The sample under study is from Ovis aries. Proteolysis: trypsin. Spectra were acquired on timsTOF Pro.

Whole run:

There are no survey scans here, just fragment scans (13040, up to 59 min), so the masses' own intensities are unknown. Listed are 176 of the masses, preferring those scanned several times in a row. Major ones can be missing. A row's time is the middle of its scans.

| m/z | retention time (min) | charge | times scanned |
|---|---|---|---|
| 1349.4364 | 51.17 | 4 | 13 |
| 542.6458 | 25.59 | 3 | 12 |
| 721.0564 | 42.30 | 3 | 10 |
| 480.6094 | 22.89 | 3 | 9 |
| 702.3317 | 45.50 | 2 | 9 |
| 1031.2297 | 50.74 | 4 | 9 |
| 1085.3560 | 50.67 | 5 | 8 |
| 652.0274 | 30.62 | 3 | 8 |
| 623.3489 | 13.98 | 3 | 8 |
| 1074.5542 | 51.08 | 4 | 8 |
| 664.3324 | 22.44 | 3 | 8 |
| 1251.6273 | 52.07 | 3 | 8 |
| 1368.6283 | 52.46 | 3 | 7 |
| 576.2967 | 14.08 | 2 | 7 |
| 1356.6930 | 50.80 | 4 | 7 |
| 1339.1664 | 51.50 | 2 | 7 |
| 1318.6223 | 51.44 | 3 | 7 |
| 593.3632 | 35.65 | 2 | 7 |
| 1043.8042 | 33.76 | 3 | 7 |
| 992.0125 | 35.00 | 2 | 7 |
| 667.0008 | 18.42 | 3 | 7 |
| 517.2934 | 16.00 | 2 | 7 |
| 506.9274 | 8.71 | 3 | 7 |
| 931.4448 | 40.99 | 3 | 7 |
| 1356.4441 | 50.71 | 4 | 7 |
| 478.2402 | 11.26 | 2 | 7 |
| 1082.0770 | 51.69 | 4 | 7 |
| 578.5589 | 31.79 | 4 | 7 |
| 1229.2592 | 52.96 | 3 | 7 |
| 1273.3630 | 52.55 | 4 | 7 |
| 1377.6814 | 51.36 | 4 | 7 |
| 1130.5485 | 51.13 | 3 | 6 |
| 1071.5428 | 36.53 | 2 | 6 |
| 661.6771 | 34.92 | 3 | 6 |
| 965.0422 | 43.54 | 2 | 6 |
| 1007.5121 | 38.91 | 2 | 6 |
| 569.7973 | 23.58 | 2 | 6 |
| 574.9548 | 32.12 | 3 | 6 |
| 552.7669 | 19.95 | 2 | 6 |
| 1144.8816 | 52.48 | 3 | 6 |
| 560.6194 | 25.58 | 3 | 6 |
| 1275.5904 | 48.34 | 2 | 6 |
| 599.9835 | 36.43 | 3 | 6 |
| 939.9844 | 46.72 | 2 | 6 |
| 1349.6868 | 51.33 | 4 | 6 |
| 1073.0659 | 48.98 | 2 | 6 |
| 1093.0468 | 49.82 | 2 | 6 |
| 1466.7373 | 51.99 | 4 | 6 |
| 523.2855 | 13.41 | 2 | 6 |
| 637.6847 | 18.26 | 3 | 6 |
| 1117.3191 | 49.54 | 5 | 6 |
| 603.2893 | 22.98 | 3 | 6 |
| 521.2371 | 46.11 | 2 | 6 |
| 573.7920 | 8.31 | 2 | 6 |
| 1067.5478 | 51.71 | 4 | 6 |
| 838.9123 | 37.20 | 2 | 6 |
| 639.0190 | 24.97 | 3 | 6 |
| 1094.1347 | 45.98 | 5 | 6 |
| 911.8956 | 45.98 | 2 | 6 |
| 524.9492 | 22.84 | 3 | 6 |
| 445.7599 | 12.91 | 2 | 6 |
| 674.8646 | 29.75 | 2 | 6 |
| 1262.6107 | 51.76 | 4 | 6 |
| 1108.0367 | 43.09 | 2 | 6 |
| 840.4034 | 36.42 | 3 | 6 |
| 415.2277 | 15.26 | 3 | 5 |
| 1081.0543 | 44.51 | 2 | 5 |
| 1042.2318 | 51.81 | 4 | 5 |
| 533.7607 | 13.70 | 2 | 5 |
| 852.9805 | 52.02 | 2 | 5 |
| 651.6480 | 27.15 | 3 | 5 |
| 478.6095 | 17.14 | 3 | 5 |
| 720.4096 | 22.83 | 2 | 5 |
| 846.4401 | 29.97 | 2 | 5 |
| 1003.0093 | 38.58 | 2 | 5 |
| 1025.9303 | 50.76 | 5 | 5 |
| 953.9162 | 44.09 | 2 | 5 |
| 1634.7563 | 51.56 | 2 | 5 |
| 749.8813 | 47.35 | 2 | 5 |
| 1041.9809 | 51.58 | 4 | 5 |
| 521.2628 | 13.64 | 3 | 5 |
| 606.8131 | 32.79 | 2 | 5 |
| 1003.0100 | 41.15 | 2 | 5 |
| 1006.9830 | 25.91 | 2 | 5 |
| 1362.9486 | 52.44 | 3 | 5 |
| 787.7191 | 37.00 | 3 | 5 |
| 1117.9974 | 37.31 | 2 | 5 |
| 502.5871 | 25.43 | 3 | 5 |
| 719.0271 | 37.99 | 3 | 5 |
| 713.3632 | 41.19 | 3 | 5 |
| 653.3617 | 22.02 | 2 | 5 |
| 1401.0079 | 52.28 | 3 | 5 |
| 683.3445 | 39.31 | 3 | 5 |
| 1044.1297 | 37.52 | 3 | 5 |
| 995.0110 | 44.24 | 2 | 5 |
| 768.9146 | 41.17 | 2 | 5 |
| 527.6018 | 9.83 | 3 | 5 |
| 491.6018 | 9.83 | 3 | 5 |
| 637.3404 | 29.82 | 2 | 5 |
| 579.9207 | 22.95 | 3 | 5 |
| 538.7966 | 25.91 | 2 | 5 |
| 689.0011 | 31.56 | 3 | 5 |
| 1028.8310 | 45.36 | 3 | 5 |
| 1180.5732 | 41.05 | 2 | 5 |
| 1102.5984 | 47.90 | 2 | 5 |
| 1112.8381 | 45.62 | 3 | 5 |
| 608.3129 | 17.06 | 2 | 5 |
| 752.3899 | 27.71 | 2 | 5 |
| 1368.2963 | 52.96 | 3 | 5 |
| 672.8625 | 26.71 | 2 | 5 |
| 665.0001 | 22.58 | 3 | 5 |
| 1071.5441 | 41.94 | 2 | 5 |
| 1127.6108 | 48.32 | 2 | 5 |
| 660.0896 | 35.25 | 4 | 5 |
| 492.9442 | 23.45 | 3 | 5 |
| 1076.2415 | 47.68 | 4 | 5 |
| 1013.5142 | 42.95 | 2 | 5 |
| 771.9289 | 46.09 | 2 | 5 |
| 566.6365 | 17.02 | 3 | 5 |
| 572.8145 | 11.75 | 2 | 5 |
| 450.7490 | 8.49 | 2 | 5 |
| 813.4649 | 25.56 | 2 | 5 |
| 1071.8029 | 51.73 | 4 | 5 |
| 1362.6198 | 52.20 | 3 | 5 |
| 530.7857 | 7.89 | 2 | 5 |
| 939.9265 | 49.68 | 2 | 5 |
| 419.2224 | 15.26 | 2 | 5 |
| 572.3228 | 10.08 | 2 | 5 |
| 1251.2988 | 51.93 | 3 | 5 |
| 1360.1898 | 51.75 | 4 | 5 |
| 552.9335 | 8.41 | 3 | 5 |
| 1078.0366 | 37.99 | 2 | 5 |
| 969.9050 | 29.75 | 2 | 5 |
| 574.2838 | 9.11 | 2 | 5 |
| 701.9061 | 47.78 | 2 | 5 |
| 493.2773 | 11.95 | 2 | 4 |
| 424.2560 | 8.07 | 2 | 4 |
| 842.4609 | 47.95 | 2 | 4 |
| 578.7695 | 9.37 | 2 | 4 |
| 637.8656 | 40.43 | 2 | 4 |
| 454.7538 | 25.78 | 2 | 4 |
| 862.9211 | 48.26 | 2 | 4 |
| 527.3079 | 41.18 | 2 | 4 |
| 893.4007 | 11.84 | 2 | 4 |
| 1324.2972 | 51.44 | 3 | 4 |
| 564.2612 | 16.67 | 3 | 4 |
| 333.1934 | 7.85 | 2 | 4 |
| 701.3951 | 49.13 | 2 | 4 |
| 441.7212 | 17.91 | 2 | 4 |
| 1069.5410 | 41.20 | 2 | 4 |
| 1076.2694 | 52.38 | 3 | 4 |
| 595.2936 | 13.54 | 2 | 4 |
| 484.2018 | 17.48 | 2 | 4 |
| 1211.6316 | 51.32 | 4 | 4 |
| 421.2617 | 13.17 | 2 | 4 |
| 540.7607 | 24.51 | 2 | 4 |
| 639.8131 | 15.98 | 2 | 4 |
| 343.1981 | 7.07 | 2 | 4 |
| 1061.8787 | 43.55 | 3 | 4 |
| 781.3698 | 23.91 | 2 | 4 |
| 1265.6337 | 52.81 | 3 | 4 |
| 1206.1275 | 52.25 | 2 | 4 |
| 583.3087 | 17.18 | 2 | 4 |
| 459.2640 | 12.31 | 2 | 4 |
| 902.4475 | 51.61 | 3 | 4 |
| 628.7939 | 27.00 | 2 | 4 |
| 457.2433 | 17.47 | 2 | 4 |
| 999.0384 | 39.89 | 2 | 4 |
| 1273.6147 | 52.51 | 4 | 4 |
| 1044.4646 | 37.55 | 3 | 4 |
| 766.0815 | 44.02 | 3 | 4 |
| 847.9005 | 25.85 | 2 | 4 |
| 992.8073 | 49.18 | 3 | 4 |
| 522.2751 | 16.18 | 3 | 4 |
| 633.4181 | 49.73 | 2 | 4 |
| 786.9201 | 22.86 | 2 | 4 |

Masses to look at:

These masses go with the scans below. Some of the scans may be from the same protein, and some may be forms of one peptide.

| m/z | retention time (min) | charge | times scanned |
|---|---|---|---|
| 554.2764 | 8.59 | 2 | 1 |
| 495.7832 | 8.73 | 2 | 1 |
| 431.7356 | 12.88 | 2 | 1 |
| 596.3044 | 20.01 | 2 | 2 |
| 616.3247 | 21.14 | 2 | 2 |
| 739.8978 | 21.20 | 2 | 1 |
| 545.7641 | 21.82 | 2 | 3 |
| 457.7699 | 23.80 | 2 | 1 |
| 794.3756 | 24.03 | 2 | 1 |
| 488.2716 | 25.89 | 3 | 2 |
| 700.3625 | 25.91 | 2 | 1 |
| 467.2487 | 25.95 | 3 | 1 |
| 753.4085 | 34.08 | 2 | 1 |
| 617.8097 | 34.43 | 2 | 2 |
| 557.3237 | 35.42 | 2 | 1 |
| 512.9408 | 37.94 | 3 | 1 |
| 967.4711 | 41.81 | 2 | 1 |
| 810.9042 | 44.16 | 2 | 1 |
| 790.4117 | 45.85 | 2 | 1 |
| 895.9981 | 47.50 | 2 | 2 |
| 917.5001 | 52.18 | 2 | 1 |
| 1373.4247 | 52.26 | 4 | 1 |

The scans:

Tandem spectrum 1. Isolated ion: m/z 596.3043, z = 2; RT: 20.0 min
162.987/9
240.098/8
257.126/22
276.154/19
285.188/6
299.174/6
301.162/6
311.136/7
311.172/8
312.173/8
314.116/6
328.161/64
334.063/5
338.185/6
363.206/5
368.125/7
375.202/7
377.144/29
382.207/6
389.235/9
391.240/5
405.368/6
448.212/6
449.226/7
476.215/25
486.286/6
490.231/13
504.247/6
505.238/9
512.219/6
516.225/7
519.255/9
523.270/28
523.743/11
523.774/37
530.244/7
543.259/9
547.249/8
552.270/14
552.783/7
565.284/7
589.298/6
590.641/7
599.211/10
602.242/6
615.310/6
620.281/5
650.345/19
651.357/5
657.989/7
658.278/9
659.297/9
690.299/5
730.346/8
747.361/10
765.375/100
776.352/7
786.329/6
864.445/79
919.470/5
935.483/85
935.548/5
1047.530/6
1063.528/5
Ion assignments:
276.154  y2
389.235  y3
650.345  y5
765.375  y6
864.445  y7
935.483  y8
1063.528  y9
257.126  b3
328.161  b4
747.361  y6-H2O
523.270  y9-H2O²⁺
552.270  y10-NH3²⁺
240.098  b3-NH3
311.136  b4-NH3
786.329  b8-NH3
375.202  internal NFI
377.144  internal DNF
476.215  internal VDNF
490.231  internal DNFI
504.247  internal NFIE
523.774  y9-H2O²⁺ isotope
Assignment: AGQAVDNFIEK (almost certain, 99%)
Protein: 6-phosphogluconate dehydrogenase, decarboxylating (PGD, P00349)

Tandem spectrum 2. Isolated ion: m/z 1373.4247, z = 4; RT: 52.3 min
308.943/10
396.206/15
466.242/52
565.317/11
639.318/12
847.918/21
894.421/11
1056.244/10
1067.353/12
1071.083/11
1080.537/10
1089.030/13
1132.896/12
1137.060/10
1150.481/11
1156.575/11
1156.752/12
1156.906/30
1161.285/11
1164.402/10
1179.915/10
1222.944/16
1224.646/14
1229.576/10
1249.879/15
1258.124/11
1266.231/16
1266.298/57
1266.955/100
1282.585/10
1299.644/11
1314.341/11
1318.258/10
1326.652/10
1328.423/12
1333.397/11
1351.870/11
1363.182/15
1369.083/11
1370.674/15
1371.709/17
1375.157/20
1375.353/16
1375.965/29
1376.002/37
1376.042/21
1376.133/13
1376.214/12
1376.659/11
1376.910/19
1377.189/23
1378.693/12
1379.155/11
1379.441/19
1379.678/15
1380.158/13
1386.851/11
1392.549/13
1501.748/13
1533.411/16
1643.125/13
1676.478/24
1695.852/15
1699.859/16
Ion assignments: nothing assigned
Assignment: no peptide assigned

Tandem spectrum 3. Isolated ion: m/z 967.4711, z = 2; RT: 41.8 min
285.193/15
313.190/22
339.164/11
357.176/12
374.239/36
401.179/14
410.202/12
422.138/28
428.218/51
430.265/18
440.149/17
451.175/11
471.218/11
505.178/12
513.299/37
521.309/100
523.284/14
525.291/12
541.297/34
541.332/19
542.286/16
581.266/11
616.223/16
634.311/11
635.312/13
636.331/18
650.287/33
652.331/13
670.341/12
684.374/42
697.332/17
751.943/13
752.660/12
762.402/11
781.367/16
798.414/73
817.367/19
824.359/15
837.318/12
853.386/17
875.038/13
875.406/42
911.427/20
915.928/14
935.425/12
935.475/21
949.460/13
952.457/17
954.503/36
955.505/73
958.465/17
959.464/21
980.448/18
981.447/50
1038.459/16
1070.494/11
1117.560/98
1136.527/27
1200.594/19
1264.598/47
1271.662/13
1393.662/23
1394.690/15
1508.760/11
Ion assignments:
374.239  y3
521.309  y4
684.374  y5
798.414  y6
954.503  y8
1117.560  y9
1264.598  y10
1393.662  y11
697.332  y11²⁺
875.406  y14²⁺
313.190  b3
428.218  b4
541.297  b5
670.341  b6
817.367  b7
980.448  b8
1136.527  b10
410.202  b4-H2O
523.284  b5-H2O
652.331  b6-H2O
285.193  a3
513.299  a5
935.475  p-CH4SO²⁺
958.465  p-H2O²⁺
357.176  internal QDL
422.138  internal EM(ox)Y-H2O
440.149  internal EM(ox)Y
Assignment: IAQDLEM(ox)YGVNYFNIK (almost certain, 99%)
Protein: FERM domain-containing protein (JEQ12_019915, A0A836CQ71)

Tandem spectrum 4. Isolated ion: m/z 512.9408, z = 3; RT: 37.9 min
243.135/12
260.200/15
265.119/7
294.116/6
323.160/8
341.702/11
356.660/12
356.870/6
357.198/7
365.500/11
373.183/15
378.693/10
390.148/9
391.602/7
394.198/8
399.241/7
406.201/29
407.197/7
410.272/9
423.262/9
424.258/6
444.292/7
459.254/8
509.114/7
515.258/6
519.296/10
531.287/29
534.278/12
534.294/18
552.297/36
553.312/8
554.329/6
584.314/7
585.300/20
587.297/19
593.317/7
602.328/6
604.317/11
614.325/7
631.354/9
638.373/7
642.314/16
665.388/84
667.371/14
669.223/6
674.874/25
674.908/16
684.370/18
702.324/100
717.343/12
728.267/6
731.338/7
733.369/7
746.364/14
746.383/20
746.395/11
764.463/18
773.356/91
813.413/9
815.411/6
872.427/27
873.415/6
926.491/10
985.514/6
Ion assignments:
260.200  y2
423.262  y3
552.297  y4
665.388  y5
764.463  y6
674.874  y11²⁺
587.297  b5
702.324  b6
773.356  b7
872.427  b8
985.514  b9
534.294  y4-H2O
531.287  y9-H2O²⁺
243.135  internal LE
406.201  internal LEY
Assignment: GMLREDAVLEYLK (almost certain, 99%)
Protein: FERM domain-containing protein (JEQ12_019915, A0A836CQ71)

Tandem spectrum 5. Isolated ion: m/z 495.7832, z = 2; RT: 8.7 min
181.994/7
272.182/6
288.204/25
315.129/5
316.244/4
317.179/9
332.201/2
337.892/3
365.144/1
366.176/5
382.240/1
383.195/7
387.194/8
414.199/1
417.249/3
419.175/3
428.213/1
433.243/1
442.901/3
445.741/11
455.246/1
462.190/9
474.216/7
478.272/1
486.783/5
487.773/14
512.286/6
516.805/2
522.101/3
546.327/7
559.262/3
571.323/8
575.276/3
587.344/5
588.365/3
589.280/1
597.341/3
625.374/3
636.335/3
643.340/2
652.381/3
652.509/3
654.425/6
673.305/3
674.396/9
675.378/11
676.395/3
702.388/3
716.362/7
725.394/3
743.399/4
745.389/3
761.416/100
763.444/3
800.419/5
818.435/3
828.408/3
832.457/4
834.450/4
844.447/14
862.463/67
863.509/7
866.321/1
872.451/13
Ion assignments:
288.204  y2
417.249  y3
587.344  y5
674.396  y6
761.416  y7
862.463  y8
317.179  b3
743.399  y7-H2O
844.447  y8-H2O
387.194  b4-NH3
486.783  p-H2O²⁺
Assignment: KTSSGLELR (almost certain, 99%)
Protein: Glutathione reductase (JEQ12_013213, A0A835ZKN1)

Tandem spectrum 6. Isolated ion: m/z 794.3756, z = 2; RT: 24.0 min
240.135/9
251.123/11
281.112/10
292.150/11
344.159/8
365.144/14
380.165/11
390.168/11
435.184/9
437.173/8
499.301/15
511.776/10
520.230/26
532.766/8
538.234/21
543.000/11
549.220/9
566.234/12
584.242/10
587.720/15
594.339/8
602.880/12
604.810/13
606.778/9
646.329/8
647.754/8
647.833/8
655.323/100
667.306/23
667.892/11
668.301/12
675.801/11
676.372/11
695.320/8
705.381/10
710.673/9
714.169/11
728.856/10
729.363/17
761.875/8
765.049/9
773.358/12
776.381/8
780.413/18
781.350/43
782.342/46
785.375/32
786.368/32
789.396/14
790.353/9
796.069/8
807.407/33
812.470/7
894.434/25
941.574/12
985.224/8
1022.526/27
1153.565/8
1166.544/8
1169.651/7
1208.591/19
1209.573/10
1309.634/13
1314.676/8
Ion assignments:
520.230  y4
667.306  y5
781.350  y6
894.434  y7
1022.526  y8
1208.591  y10
1309.634  y11
655.323  y11²⁺
728.856  y12²⁺
380.165  b3
566.234  b5
807.407  b7
789.396  b7-H2O
251.123  a2
538.234  a5
785.375  p-H2O²⁺
729.363  y12²⁺ isotope
Assignment: MFTGEKINFTEDR (almost certain, 99%)
Protein: Glucose-6-phosphate isomerase (GPI, A0AC11BKA2)

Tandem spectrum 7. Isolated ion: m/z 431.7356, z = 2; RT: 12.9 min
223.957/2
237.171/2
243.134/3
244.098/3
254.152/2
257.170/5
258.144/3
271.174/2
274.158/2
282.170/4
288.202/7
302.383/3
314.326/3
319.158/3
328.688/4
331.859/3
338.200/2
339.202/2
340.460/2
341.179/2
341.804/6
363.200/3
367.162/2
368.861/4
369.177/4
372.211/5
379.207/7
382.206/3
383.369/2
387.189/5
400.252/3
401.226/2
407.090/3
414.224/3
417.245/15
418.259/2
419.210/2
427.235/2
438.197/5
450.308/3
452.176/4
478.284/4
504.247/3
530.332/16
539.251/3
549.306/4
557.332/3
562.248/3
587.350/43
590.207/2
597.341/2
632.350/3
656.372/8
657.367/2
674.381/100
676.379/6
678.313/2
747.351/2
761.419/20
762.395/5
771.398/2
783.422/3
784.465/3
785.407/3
Against scan 5, the neutral mass is about 128.10 Da lighter. Shared peaks include scan 5's y2, y3, y5, y6 and y7.
Ion assignments:
288.202  y2
417.245  y3
530.332  y4
587.350  y5
674.381  y6
761.419  y7
271.174  y2-NH3
656.372  y6-H2O
328.688  y6-H2O²⁺
243.134  internal LE
258.144  internal SGL
387.189  internal SGLE
Assignment: TSSGLELR (almost certain, 99%)
Protein: Glutathione reductase (JEQ12_013213, A0A835ZKN1)

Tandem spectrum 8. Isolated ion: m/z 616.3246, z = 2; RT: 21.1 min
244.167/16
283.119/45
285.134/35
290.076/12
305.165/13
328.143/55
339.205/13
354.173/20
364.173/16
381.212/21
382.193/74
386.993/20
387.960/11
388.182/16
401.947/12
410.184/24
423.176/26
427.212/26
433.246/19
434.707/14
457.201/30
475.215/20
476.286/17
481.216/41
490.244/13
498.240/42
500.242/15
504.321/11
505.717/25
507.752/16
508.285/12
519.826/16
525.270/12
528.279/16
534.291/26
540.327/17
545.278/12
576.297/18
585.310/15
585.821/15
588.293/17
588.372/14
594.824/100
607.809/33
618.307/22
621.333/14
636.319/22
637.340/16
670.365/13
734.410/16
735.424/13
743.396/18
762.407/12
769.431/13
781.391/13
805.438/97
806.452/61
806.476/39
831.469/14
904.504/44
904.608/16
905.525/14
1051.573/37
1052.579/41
Ion assignments:
433.246  y4
534.291  y5
734.410  y7
805.438  y8
904.504  y9
1051.573  y10
328.143  b2
427.212  b3
498.240  b4
507.752  b9²⁺
781.391  b7-H2O
607.809  p-NH3²⁺
388.182  internal TNTA
1052.579  y10 isotope
Assignment: (carb)-HFVALSTNTAK (highly likely, 85%)
Protein: Glucose-6-phosphate isomerase (GPI, A0AC11BKA2)

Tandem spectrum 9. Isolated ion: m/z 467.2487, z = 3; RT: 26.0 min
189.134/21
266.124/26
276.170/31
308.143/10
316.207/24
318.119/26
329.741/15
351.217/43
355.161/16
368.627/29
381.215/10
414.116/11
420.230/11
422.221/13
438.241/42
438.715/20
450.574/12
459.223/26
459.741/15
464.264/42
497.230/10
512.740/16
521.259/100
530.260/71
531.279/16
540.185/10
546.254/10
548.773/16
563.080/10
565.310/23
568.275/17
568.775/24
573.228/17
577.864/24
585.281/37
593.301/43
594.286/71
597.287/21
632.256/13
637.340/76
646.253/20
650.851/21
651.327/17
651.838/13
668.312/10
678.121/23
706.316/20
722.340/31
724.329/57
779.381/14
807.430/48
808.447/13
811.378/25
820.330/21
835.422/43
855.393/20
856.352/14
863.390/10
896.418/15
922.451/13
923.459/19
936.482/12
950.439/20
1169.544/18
Ion assignments:
593.301  y5
722.340  y6
835.422  y7
922.451  y8
530.260  y9²⁺
594.286  y11²⁺
565.310  b6
807.430  b8
936.482  b9
521.259  y9-H2O²⁺
1169.544  y11-H2O
585.281  y11-H2O²⁺
459.741  b9-H2O²⁺
266.124  internal GAH
Assignment: VLGAHSLEEMVSK (almost certain, 99%)
Protein: 6-phosphogluconate dehydrogenase, decarboxylating (PGD, P00349)

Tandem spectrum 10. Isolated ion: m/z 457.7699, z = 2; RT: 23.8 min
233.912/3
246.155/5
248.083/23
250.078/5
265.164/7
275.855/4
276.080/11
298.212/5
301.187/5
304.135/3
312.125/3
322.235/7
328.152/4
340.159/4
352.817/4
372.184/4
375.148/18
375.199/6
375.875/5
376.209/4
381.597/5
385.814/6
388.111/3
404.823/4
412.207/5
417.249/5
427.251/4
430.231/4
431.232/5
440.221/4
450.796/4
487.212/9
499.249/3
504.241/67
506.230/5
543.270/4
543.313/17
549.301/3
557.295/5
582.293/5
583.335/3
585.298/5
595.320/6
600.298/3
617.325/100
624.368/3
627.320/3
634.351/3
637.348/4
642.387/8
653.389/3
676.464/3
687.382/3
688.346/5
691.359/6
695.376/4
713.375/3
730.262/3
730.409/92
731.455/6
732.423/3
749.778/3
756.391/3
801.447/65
Ion assignments:
246.155  y2
375.199  y3
504.241  y4
617.325  y5
730.409  y6
801.447  y7
298.212  b3
487.212  y4-NH3
600.298  y5-NH3
427.251  internal ALLE
Assignment: IALLEEAR (almost certain, 99%)
Protein: FERM domain-containing protein (JEQ12_018975, A0A836CZM5)

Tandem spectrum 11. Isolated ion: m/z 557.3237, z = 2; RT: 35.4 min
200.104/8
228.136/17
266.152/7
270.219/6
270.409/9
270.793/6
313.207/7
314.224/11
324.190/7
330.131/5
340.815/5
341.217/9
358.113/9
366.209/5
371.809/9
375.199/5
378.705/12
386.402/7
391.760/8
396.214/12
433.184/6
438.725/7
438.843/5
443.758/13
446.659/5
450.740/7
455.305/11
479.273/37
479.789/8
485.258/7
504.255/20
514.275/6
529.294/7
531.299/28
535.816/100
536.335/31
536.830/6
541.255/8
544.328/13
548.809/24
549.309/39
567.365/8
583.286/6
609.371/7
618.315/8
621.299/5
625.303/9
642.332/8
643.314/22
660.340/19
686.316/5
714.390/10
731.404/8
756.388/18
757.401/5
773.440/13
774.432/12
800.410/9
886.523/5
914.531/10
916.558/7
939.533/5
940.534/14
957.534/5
Ion assignments:
531.299  y4
266.152  y4²⁺
660.340  y5
773.440  y6
886.523  y7
443.758  y7²⁺
957.534  y8
479.273  y8²⁺
228.136  b2
341.217  b3
939.533  b8
313.207  y2-H2O
514.275  y4-NH3
642.332  y5-H2O
643.314  y5-NH3
756.388  y6-NH3
378.705  y6-NH3²⁺
940.534  y8-NH3
548.809  p-NH3²⁺
330.131  internal EEA
485.258  internal LLEE
Assignment: (carb)-IALLEEARR (highly likely, 85%)
Protein: FERM domain-containing protein (JEQ12_018975, A0A836CZM5)

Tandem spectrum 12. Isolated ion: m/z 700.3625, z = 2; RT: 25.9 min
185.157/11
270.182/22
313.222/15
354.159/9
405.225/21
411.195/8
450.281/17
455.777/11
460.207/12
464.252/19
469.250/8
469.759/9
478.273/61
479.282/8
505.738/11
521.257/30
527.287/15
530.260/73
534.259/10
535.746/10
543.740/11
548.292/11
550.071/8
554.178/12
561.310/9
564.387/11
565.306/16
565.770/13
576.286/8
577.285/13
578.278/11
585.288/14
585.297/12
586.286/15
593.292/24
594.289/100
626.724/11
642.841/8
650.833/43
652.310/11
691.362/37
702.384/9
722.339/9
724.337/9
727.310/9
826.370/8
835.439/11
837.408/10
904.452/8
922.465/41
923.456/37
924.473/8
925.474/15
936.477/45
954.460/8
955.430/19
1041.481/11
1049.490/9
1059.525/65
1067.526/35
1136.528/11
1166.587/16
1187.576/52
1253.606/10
Same neutral mass as scan 9, at another charge and at about the same time. Shared peaks include that scan's b6, b9, y5, y6, y7, y8, y9²⁺ and y11²⁺.
Ion assignments:
464.252  y4
593.292  y5
722.339  y6
835.439  y7
922.465  y8
1059.525  y9
530.260  y9²⁺
565.770  y10²⁺
1187.576  y11
594.289  y11²⁺
650.833  y12²⁺
270.182  b3
478.273  b5
565.306  b6
936.477  b9
1067.526  b10
534.259  b10²⁺
1166.587  b11
1253.606  b12
904.452  y8-H2O
521.257  y9-H2O²⁺
585.288  y11-H2O²⁺
1049.490  b10-H2O
450.281  a5
691.362  p-H2O²⁺
Assignment: VLGAHSLEEMVSK (almost certain, 99%)
Protein: 6-phosphogluconate dehydrogenase, decarboxylating (PGD, P00349)

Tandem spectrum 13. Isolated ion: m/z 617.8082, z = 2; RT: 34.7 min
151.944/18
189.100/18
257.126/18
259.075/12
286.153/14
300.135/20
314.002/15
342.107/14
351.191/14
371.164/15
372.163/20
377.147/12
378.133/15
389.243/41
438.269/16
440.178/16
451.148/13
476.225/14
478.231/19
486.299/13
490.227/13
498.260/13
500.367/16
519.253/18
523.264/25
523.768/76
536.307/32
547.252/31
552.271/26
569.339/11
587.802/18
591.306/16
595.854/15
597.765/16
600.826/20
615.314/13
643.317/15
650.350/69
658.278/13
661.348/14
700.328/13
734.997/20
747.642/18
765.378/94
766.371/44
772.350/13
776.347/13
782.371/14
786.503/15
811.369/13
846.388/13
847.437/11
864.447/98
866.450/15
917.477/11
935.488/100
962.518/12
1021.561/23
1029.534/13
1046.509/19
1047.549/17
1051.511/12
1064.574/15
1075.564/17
Compared with scan 1, this peptide measures about 43.01 Da heavier. Shared peaks include scan 1's y3, y5, y6, y7 and y8. Moved by the same mass: that scan's b3 to 300.135, b4 to 371.164.
Ion assignments:
389.243  y3
536.307  y4
650.350  y5
765.378  y6
864.447  y7
935.488  y8
300.135  b3
371.164  b4
846.388  b8
917.477  y8-H2O
1046.509  y9-NH3
523.264  y9-H2O²⁺
523.768  y9-NH3²⁺
552.271  y10-NH3²⁺
257.126  internal GQA
377.147  internal DNF
490.227  internal DNFI
Assignment: (carb)-AGQAVDNFIEK (highly likely, 85%)
Protein: 6-phosphogluconate dehydrogenase, decarboxylating (PGD, P00349)

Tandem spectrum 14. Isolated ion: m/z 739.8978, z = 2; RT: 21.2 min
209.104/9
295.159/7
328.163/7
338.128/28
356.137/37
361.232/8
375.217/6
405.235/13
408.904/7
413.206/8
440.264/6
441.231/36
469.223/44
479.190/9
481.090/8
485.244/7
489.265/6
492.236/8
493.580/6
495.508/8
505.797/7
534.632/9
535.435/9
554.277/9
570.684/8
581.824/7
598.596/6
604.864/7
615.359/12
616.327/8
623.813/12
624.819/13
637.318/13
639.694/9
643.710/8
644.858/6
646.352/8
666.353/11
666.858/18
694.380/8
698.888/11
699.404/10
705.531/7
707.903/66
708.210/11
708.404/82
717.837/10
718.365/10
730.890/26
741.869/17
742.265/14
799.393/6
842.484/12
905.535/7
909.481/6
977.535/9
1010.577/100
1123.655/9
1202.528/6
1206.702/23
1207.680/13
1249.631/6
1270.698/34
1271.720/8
Ion assignments:
615.359  y5
842.484  y7
1010.577  y9
505.797  y9²⁺
1123.655  y10
1270.698  y11
209.104  b2
356.137  b3
469.223  b4
637.318  b6
977.535  b9
489.265  b9²⁺
485.244  y4-NH3
1206.702  y11-CH4SO
338.128  b3-H2O
441.231  a4
707.903  p-CH4SO²⁺
730.890  p-H2O²⁺
328.163  internal QAQ
708.404  p-CH4SO²⁺ isotope
Assignment: HAM(ox)LPANLIQAQR (almost certain, 99%)
Protein: 6-phosphogluconate dehydrogenase, decarboxylating (PGD, P00349)

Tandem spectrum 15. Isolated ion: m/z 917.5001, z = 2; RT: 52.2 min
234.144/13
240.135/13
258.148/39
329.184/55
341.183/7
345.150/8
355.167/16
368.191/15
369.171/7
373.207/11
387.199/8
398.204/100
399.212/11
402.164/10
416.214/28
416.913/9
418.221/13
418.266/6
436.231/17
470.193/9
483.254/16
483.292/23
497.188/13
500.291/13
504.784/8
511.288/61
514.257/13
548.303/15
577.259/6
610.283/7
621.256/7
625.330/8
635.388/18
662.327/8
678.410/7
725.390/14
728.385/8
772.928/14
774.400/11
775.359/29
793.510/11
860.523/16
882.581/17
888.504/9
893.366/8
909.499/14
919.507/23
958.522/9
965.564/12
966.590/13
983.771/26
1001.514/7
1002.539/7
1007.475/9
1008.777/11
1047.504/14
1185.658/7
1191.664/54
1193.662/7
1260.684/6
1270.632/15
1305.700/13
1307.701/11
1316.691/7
Ion assignments:
234.144  y2
418.266  y4
678.410  y6
965.564  y9
483.292  y9²⁺
1191.664  y11
1305.700  y12
258.148  b2
329.184  b3
416.214  b4
860.523  y8-H2O
240.135  b2-H2O
398.204  b4-H2O
511.288  b5-H2O
625.330  b6-H2O
Assignment: (carb)-TLASLNPESSLFIIASK (highly likely, 90%)
Protein: Glucose-6-phosphate isomerase (GPI, A0AC11BKA2)

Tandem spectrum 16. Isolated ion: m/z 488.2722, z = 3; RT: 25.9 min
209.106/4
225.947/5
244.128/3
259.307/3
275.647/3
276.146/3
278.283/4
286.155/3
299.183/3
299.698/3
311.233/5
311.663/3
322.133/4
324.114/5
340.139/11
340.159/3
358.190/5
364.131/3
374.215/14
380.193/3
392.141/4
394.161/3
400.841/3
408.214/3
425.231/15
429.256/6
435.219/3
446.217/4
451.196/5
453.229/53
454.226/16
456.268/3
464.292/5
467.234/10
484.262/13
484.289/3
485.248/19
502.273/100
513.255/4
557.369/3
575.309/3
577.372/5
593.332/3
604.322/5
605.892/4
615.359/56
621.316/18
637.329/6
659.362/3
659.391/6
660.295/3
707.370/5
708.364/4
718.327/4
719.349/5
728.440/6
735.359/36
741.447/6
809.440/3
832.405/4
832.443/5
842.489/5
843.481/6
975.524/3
Against scan 14, the neutral mass is about 15.99 Da lighter. Shared peaks include scan 14's b2, y5 and y7. Moved by the same mass: that scan's b4 to 453.229.
Ion assignments:
374.215  y3
502.273  y4
615.359  y5
728.440  y6
842.489  y7
209.106  b2
340.139  b3
453.229  b4
275.647  b5²⁺
621.316  b6
735.359  b7
286.155  y2-NH3
484.262  y4-H2O
485.248  y4-NH3
322.133  b3-H2O
435.219  b4-H2O
718.327  b7-NH3
425.231  a4
707.370  a7
Assignment: HAMLPANLIQAQR (almost certain, 99%)
Protein: 6-phosphogluconate dehydrogenase, decarboxylating (PGD, P00349)

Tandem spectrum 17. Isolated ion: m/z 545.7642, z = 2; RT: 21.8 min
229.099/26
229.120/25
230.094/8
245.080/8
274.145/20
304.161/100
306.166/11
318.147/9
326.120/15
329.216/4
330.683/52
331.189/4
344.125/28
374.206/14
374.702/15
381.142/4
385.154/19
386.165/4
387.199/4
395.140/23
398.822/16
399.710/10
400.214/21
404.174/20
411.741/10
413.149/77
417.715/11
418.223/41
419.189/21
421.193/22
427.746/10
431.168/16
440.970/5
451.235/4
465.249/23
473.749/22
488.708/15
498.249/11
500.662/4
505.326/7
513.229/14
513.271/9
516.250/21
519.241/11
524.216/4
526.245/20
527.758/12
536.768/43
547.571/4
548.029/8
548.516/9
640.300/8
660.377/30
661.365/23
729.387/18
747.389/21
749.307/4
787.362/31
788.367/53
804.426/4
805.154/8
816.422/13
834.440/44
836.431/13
Ion assignments:
304.161  y2
419.189  y3
274.145  y4²⁺
660.377  y5
330.683  y5²⁺
747.389  y6
374.206  y6²⁺
834.440  y7
417.715  y7²⁺
344.125  b3
431.168  b4
787.362  b7
729.387  y6-H2O
816.422  y7-H2O
465.249  y8-H2O²⁺
326.120  b3-H2O
413.149  b4-H2O
229.099  a2
536.768  p-H2O²⁺
329.216  internal SLK
Assignment: C(pyrocam)LSSLKDER (more likely than not, 70%)
Protein: 6-phosphogluconate dehydrogenase, decarboxylating (PGD, P00349), if the peptide is right

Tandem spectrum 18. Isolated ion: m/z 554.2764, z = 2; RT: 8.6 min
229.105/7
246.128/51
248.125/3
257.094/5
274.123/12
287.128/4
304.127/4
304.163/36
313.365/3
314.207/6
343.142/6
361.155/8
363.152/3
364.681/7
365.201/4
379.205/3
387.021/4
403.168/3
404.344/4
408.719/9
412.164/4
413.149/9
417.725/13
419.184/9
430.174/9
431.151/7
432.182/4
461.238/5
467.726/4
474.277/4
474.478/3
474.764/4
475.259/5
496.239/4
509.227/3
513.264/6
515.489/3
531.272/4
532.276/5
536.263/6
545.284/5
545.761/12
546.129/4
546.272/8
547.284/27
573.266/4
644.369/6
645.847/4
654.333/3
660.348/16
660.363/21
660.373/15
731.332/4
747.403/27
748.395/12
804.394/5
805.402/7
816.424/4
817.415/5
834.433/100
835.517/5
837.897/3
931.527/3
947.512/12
Ion assignments:
304.163  y2
419.184  y3
547.284  y4
660.363  y5
747.403  y6
834.433  y7
417.725  y7²⁺
947.512  y8
274.123  b2
361.155  b3
804.394  b7
365.201  y6-H2O²⁺
816.424  y7-H2O
817.415  y7-NH3
408.719  y7-H2O²⁺
343.142  b3-H2O
430.174  b4-H2O
246.128  a2
545.761  p-NH3²⁺
Assignment: C(cam)LSSLKDER (almost certain, 99%)
Protein: 6-phosphogluconate dehydrogenase, decarboxylating (PGD, P00349)

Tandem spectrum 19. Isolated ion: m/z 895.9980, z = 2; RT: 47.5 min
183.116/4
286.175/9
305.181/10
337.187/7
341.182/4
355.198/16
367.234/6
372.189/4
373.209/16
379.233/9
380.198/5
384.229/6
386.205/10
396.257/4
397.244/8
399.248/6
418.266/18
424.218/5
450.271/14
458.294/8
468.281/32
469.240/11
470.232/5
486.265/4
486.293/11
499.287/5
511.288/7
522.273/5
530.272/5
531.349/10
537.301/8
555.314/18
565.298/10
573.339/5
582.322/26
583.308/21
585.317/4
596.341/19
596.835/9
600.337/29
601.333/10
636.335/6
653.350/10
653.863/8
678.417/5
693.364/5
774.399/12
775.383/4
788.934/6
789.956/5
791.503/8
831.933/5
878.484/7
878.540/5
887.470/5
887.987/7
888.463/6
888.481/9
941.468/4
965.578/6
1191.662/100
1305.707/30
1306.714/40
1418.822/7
Relative to scan 15, this peptide measures about 43.00 Da lighter. The peaks in common include scan 15's y4, y6, y9, y11 and y12. Moved by the same mass: scan 15's b3 to 286.175, b4 to 373.209.
Ion assignments:
305.181  y3
418.266  y4
531.349  y5
678.417  y6
791.503  y7
878.540  y8
965.578  y9
1191.662  y11
596.341  y11²⁺
1305.707  y12
653.350  y12²⁺
788.934  y15²⁺
286.175  b3
373.209  b4
486.293  b5
600.337  b6
355.198  b4-H2O
468.281  b5-H2O
582.322  b6-H2O
583.308  b6-NH3
458.294  a5
386.205  internal ASLN
1306.714  y12 isotope
Assignment: TLASLNPESSLFIIASK (almost certain, 99%)
Protein: Glucose-6-phosphate isomerase (GPI, A0AC11BKA2)

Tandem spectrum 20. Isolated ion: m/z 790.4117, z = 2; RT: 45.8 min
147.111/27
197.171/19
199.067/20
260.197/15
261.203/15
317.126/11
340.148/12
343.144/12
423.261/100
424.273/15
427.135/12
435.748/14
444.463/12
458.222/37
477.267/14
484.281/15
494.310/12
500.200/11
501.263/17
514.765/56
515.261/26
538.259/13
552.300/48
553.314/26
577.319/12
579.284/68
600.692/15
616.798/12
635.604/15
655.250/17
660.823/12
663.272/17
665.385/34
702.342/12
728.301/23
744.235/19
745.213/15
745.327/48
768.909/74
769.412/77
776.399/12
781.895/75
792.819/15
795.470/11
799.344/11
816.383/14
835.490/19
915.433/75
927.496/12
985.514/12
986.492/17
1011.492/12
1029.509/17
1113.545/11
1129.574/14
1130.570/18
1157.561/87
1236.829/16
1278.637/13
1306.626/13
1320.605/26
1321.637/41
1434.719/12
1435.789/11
Against scan 4, this peptide measures about 43.01 Da heavier. Recurring here: that scan's y2, y3, y4 and y5. Moved by the same mass: that scan's b6 to 745.327, b8 to 915.433.
Ion assignments:
147.111  y1
260.197  y2
423.261  y3
552.300  y4
665.385  y5
835.490  y7
501.263  b4
745.327  b6
915.433  b8
458.222  b8²⁺
514.765  b9²⁺
1157.561  b10
579.284  b10²⁺
1320.605  b11
660.823  b11²⁺
728.301  b6-NH3
799.344  b7-NH3
1011.492  b9-NH3
781.895  p-NH3²⁺
Assignment: (carb)-GMLREDAVLEYLK (highly likely, 85%)
Protein: FERM domain-containing protein (JEQ12_019915, A0A836CQ71)

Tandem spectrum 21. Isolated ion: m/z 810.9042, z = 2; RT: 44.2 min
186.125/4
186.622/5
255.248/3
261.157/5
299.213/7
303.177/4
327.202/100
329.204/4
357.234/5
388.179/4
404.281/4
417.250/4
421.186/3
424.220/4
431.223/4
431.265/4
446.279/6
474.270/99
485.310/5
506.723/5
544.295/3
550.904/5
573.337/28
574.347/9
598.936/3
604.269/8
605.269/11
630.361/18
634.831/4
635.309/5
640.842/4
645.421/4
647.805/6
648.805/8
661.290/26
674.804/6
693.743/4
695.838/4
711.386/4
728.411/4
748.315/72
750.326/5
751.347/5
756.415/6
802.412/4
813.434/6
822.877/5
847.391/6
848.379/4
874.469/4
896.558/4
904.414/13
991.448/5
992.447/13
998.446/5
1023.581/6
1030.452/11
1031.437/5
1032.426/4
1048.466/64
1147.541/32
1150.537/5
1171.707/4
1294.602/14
Ion assignments:
303.177  y3
604.269  y6
661.290  y7
748.315  y8
847.391  y9
904.414  y10
991.448  y11
1048.466  y12
1147.541  y13
1294.602  y14
647.805  y14²⁺
327.202  b3
474.270  b4
573.337  b5
630.361  b6
1030.452  y12-H2O
1031.437  y12-NH3
695.838  y15-NH3²⁺
186.125  a2
446.279  a4
417.250  internal LFVG
Assignment: (carb)-GILFVGSGVSGGEDGAR (highly likely, 90%)
Protein: 6-phosphogluconate dehydrogenase, decarboxylating (PGD, P00349)

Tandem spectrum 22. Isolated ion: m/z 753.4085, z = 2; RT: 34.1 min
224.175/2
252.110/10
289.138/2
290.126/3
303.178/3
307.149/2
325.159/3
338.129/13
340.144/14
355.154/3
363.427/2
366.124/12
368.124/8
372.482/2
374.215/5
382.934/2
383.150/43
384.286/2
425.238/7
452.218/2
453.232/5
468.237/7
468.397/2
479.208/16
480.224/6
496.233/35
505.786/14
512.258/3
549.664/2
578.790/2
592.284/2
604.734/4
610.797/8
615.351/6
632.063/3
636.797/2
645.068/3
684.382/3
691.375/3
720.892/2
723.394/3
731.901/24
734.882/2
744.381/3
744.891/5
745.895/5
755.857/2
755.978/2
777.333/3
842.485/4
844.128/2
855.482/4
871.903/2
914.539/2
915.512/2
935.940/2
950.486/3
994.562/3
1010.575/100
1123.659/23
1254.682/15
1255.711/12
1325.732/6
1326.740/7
Against scan 16, this peptide measures about 43.01 Da heavier. Recurring here: scan 16's y3, y5 and y7. Moved by the same mass: scan 16's b2 to 252.110, b3 to 383.150, b4 to 496.233.
Ion assignments:
303.178  y2
374.215  y3
615.351  y5
842.485  y7
1010.575  y9
505.786  y9²⁺
1123.659  y10
1325.732  y12
252.110  b2
383.150  b3
496.233  b4
355.154  a3
468.237  a4
744.891  p-NH3²⁺
1326.740  y12 isotope
Assignment: (carb)-HAMLPANLIQAQR (highly likely, 90%)
Protein: 6-phosphogluconate dehydrogenase, decarboxylating (PGD, P00349)

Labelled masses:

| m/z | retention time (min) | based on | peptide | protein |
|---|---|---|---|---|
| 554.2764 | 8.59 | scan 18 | C(cam)LSSLKDER | PGD |
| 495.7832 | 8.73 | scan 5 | KTSSGLELR | Glutathione reductase (A0A835ZKN1) |
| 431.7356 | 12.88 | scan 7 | TSSGLELR | Glutathione reductase (A0A835ZKN1) |
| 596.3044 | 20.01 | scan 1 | AGQAVDNFIEK | PGD |
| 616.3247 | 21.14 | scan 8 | (carb)-HFVALSTNTAK | GPI |
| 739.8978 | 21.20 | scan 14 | HAM(ox)LPANLIQAQR | PGD |
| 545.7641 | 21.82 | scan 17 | C(pyrocam)LSSLKDER (uncertain) | PGD, if the peptide is right |
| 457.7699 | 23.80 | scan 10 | IALLEEAR | FERM domain-containing protein (A0A836CZM5) |
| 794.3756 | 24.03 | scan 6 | MFTGEKINFTEDR | GPI |
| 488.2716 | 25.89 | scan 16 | HAMLPANLIQAQR | PGD |
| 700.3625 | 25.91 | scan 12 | VLGAHSLEEMVSK | PGD |
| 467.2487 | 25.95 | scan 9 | VLGAHSLEEMVSK | PGD |
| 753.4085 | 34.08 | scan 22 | (carb)-HAMLPANLIQAQR | PGD |
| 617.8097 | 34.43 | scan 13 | (carb)-AGQAVDNFIEK | PGD |
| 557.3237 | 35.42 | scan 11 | (carb)-IALLEEARR | FERM domain-containing protein (A0A836CZM5) |
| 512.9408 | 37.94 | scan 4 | GMLREDAVLEYLK | FERM domain-containing protein (A0A836CQ71) |
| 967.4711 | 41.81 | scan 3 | IAQDLEM(ox)YGVNYFNIK | FERM domain-containing protein (A0A836CQ71) |
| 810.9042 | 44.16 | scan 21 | (carb)-GILFVGSGVSGGEDGAR | PGD |
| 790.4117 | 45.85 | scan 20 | (carb)-GMLREDAVLEYLK | FERM domain-containing protein (A0A836CQ71) |
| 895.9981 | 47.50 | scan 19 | TLASLNPESSLFIIASK | GPI |
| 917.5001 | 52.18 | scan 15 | (carb)-TLASLNPESSLFIIASK | GPI |
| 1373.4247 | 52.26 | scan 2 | unlabelled | - |

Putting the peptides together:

- Scans 1, 9, 12, 13, 14, 16, 18, 21 and 22: 5 peptides of 6-phosphogluconate dehydrogenase, decarboxylating (PGD, P00349). These scans cover residues 52-64, 77-87, 120-136, 289-297 and 435-447 of its 483 residues. Scan 17 may belong here too.
- Scans 3, 4 and 20: 2 peptides of FERM domain-containing protein (JEQ12_019915, A0A836CQ71). These scans cover residues 264-292 of its 660 residues.
- Scans 5 and 7: 2 peptides of Glutathione reductase (JEQ12_013213, A0A835ZKN1). These scans cover residues 257-265 of its 794 residues.
- Scans 6, 8, 15 and 19: 3 peptides of Glucose-6-phosphate isomerase (GPI, A0AC11BKA2). These scans cover residues 92-104, 203-219 and 250-260 of its 565 residues.
- Scans 10 and 11: 2 peptides of FERM domain-containing protein (JEQ12_018975, A0A836CZM5). These scans cover residues 585-593 of its 738 residues.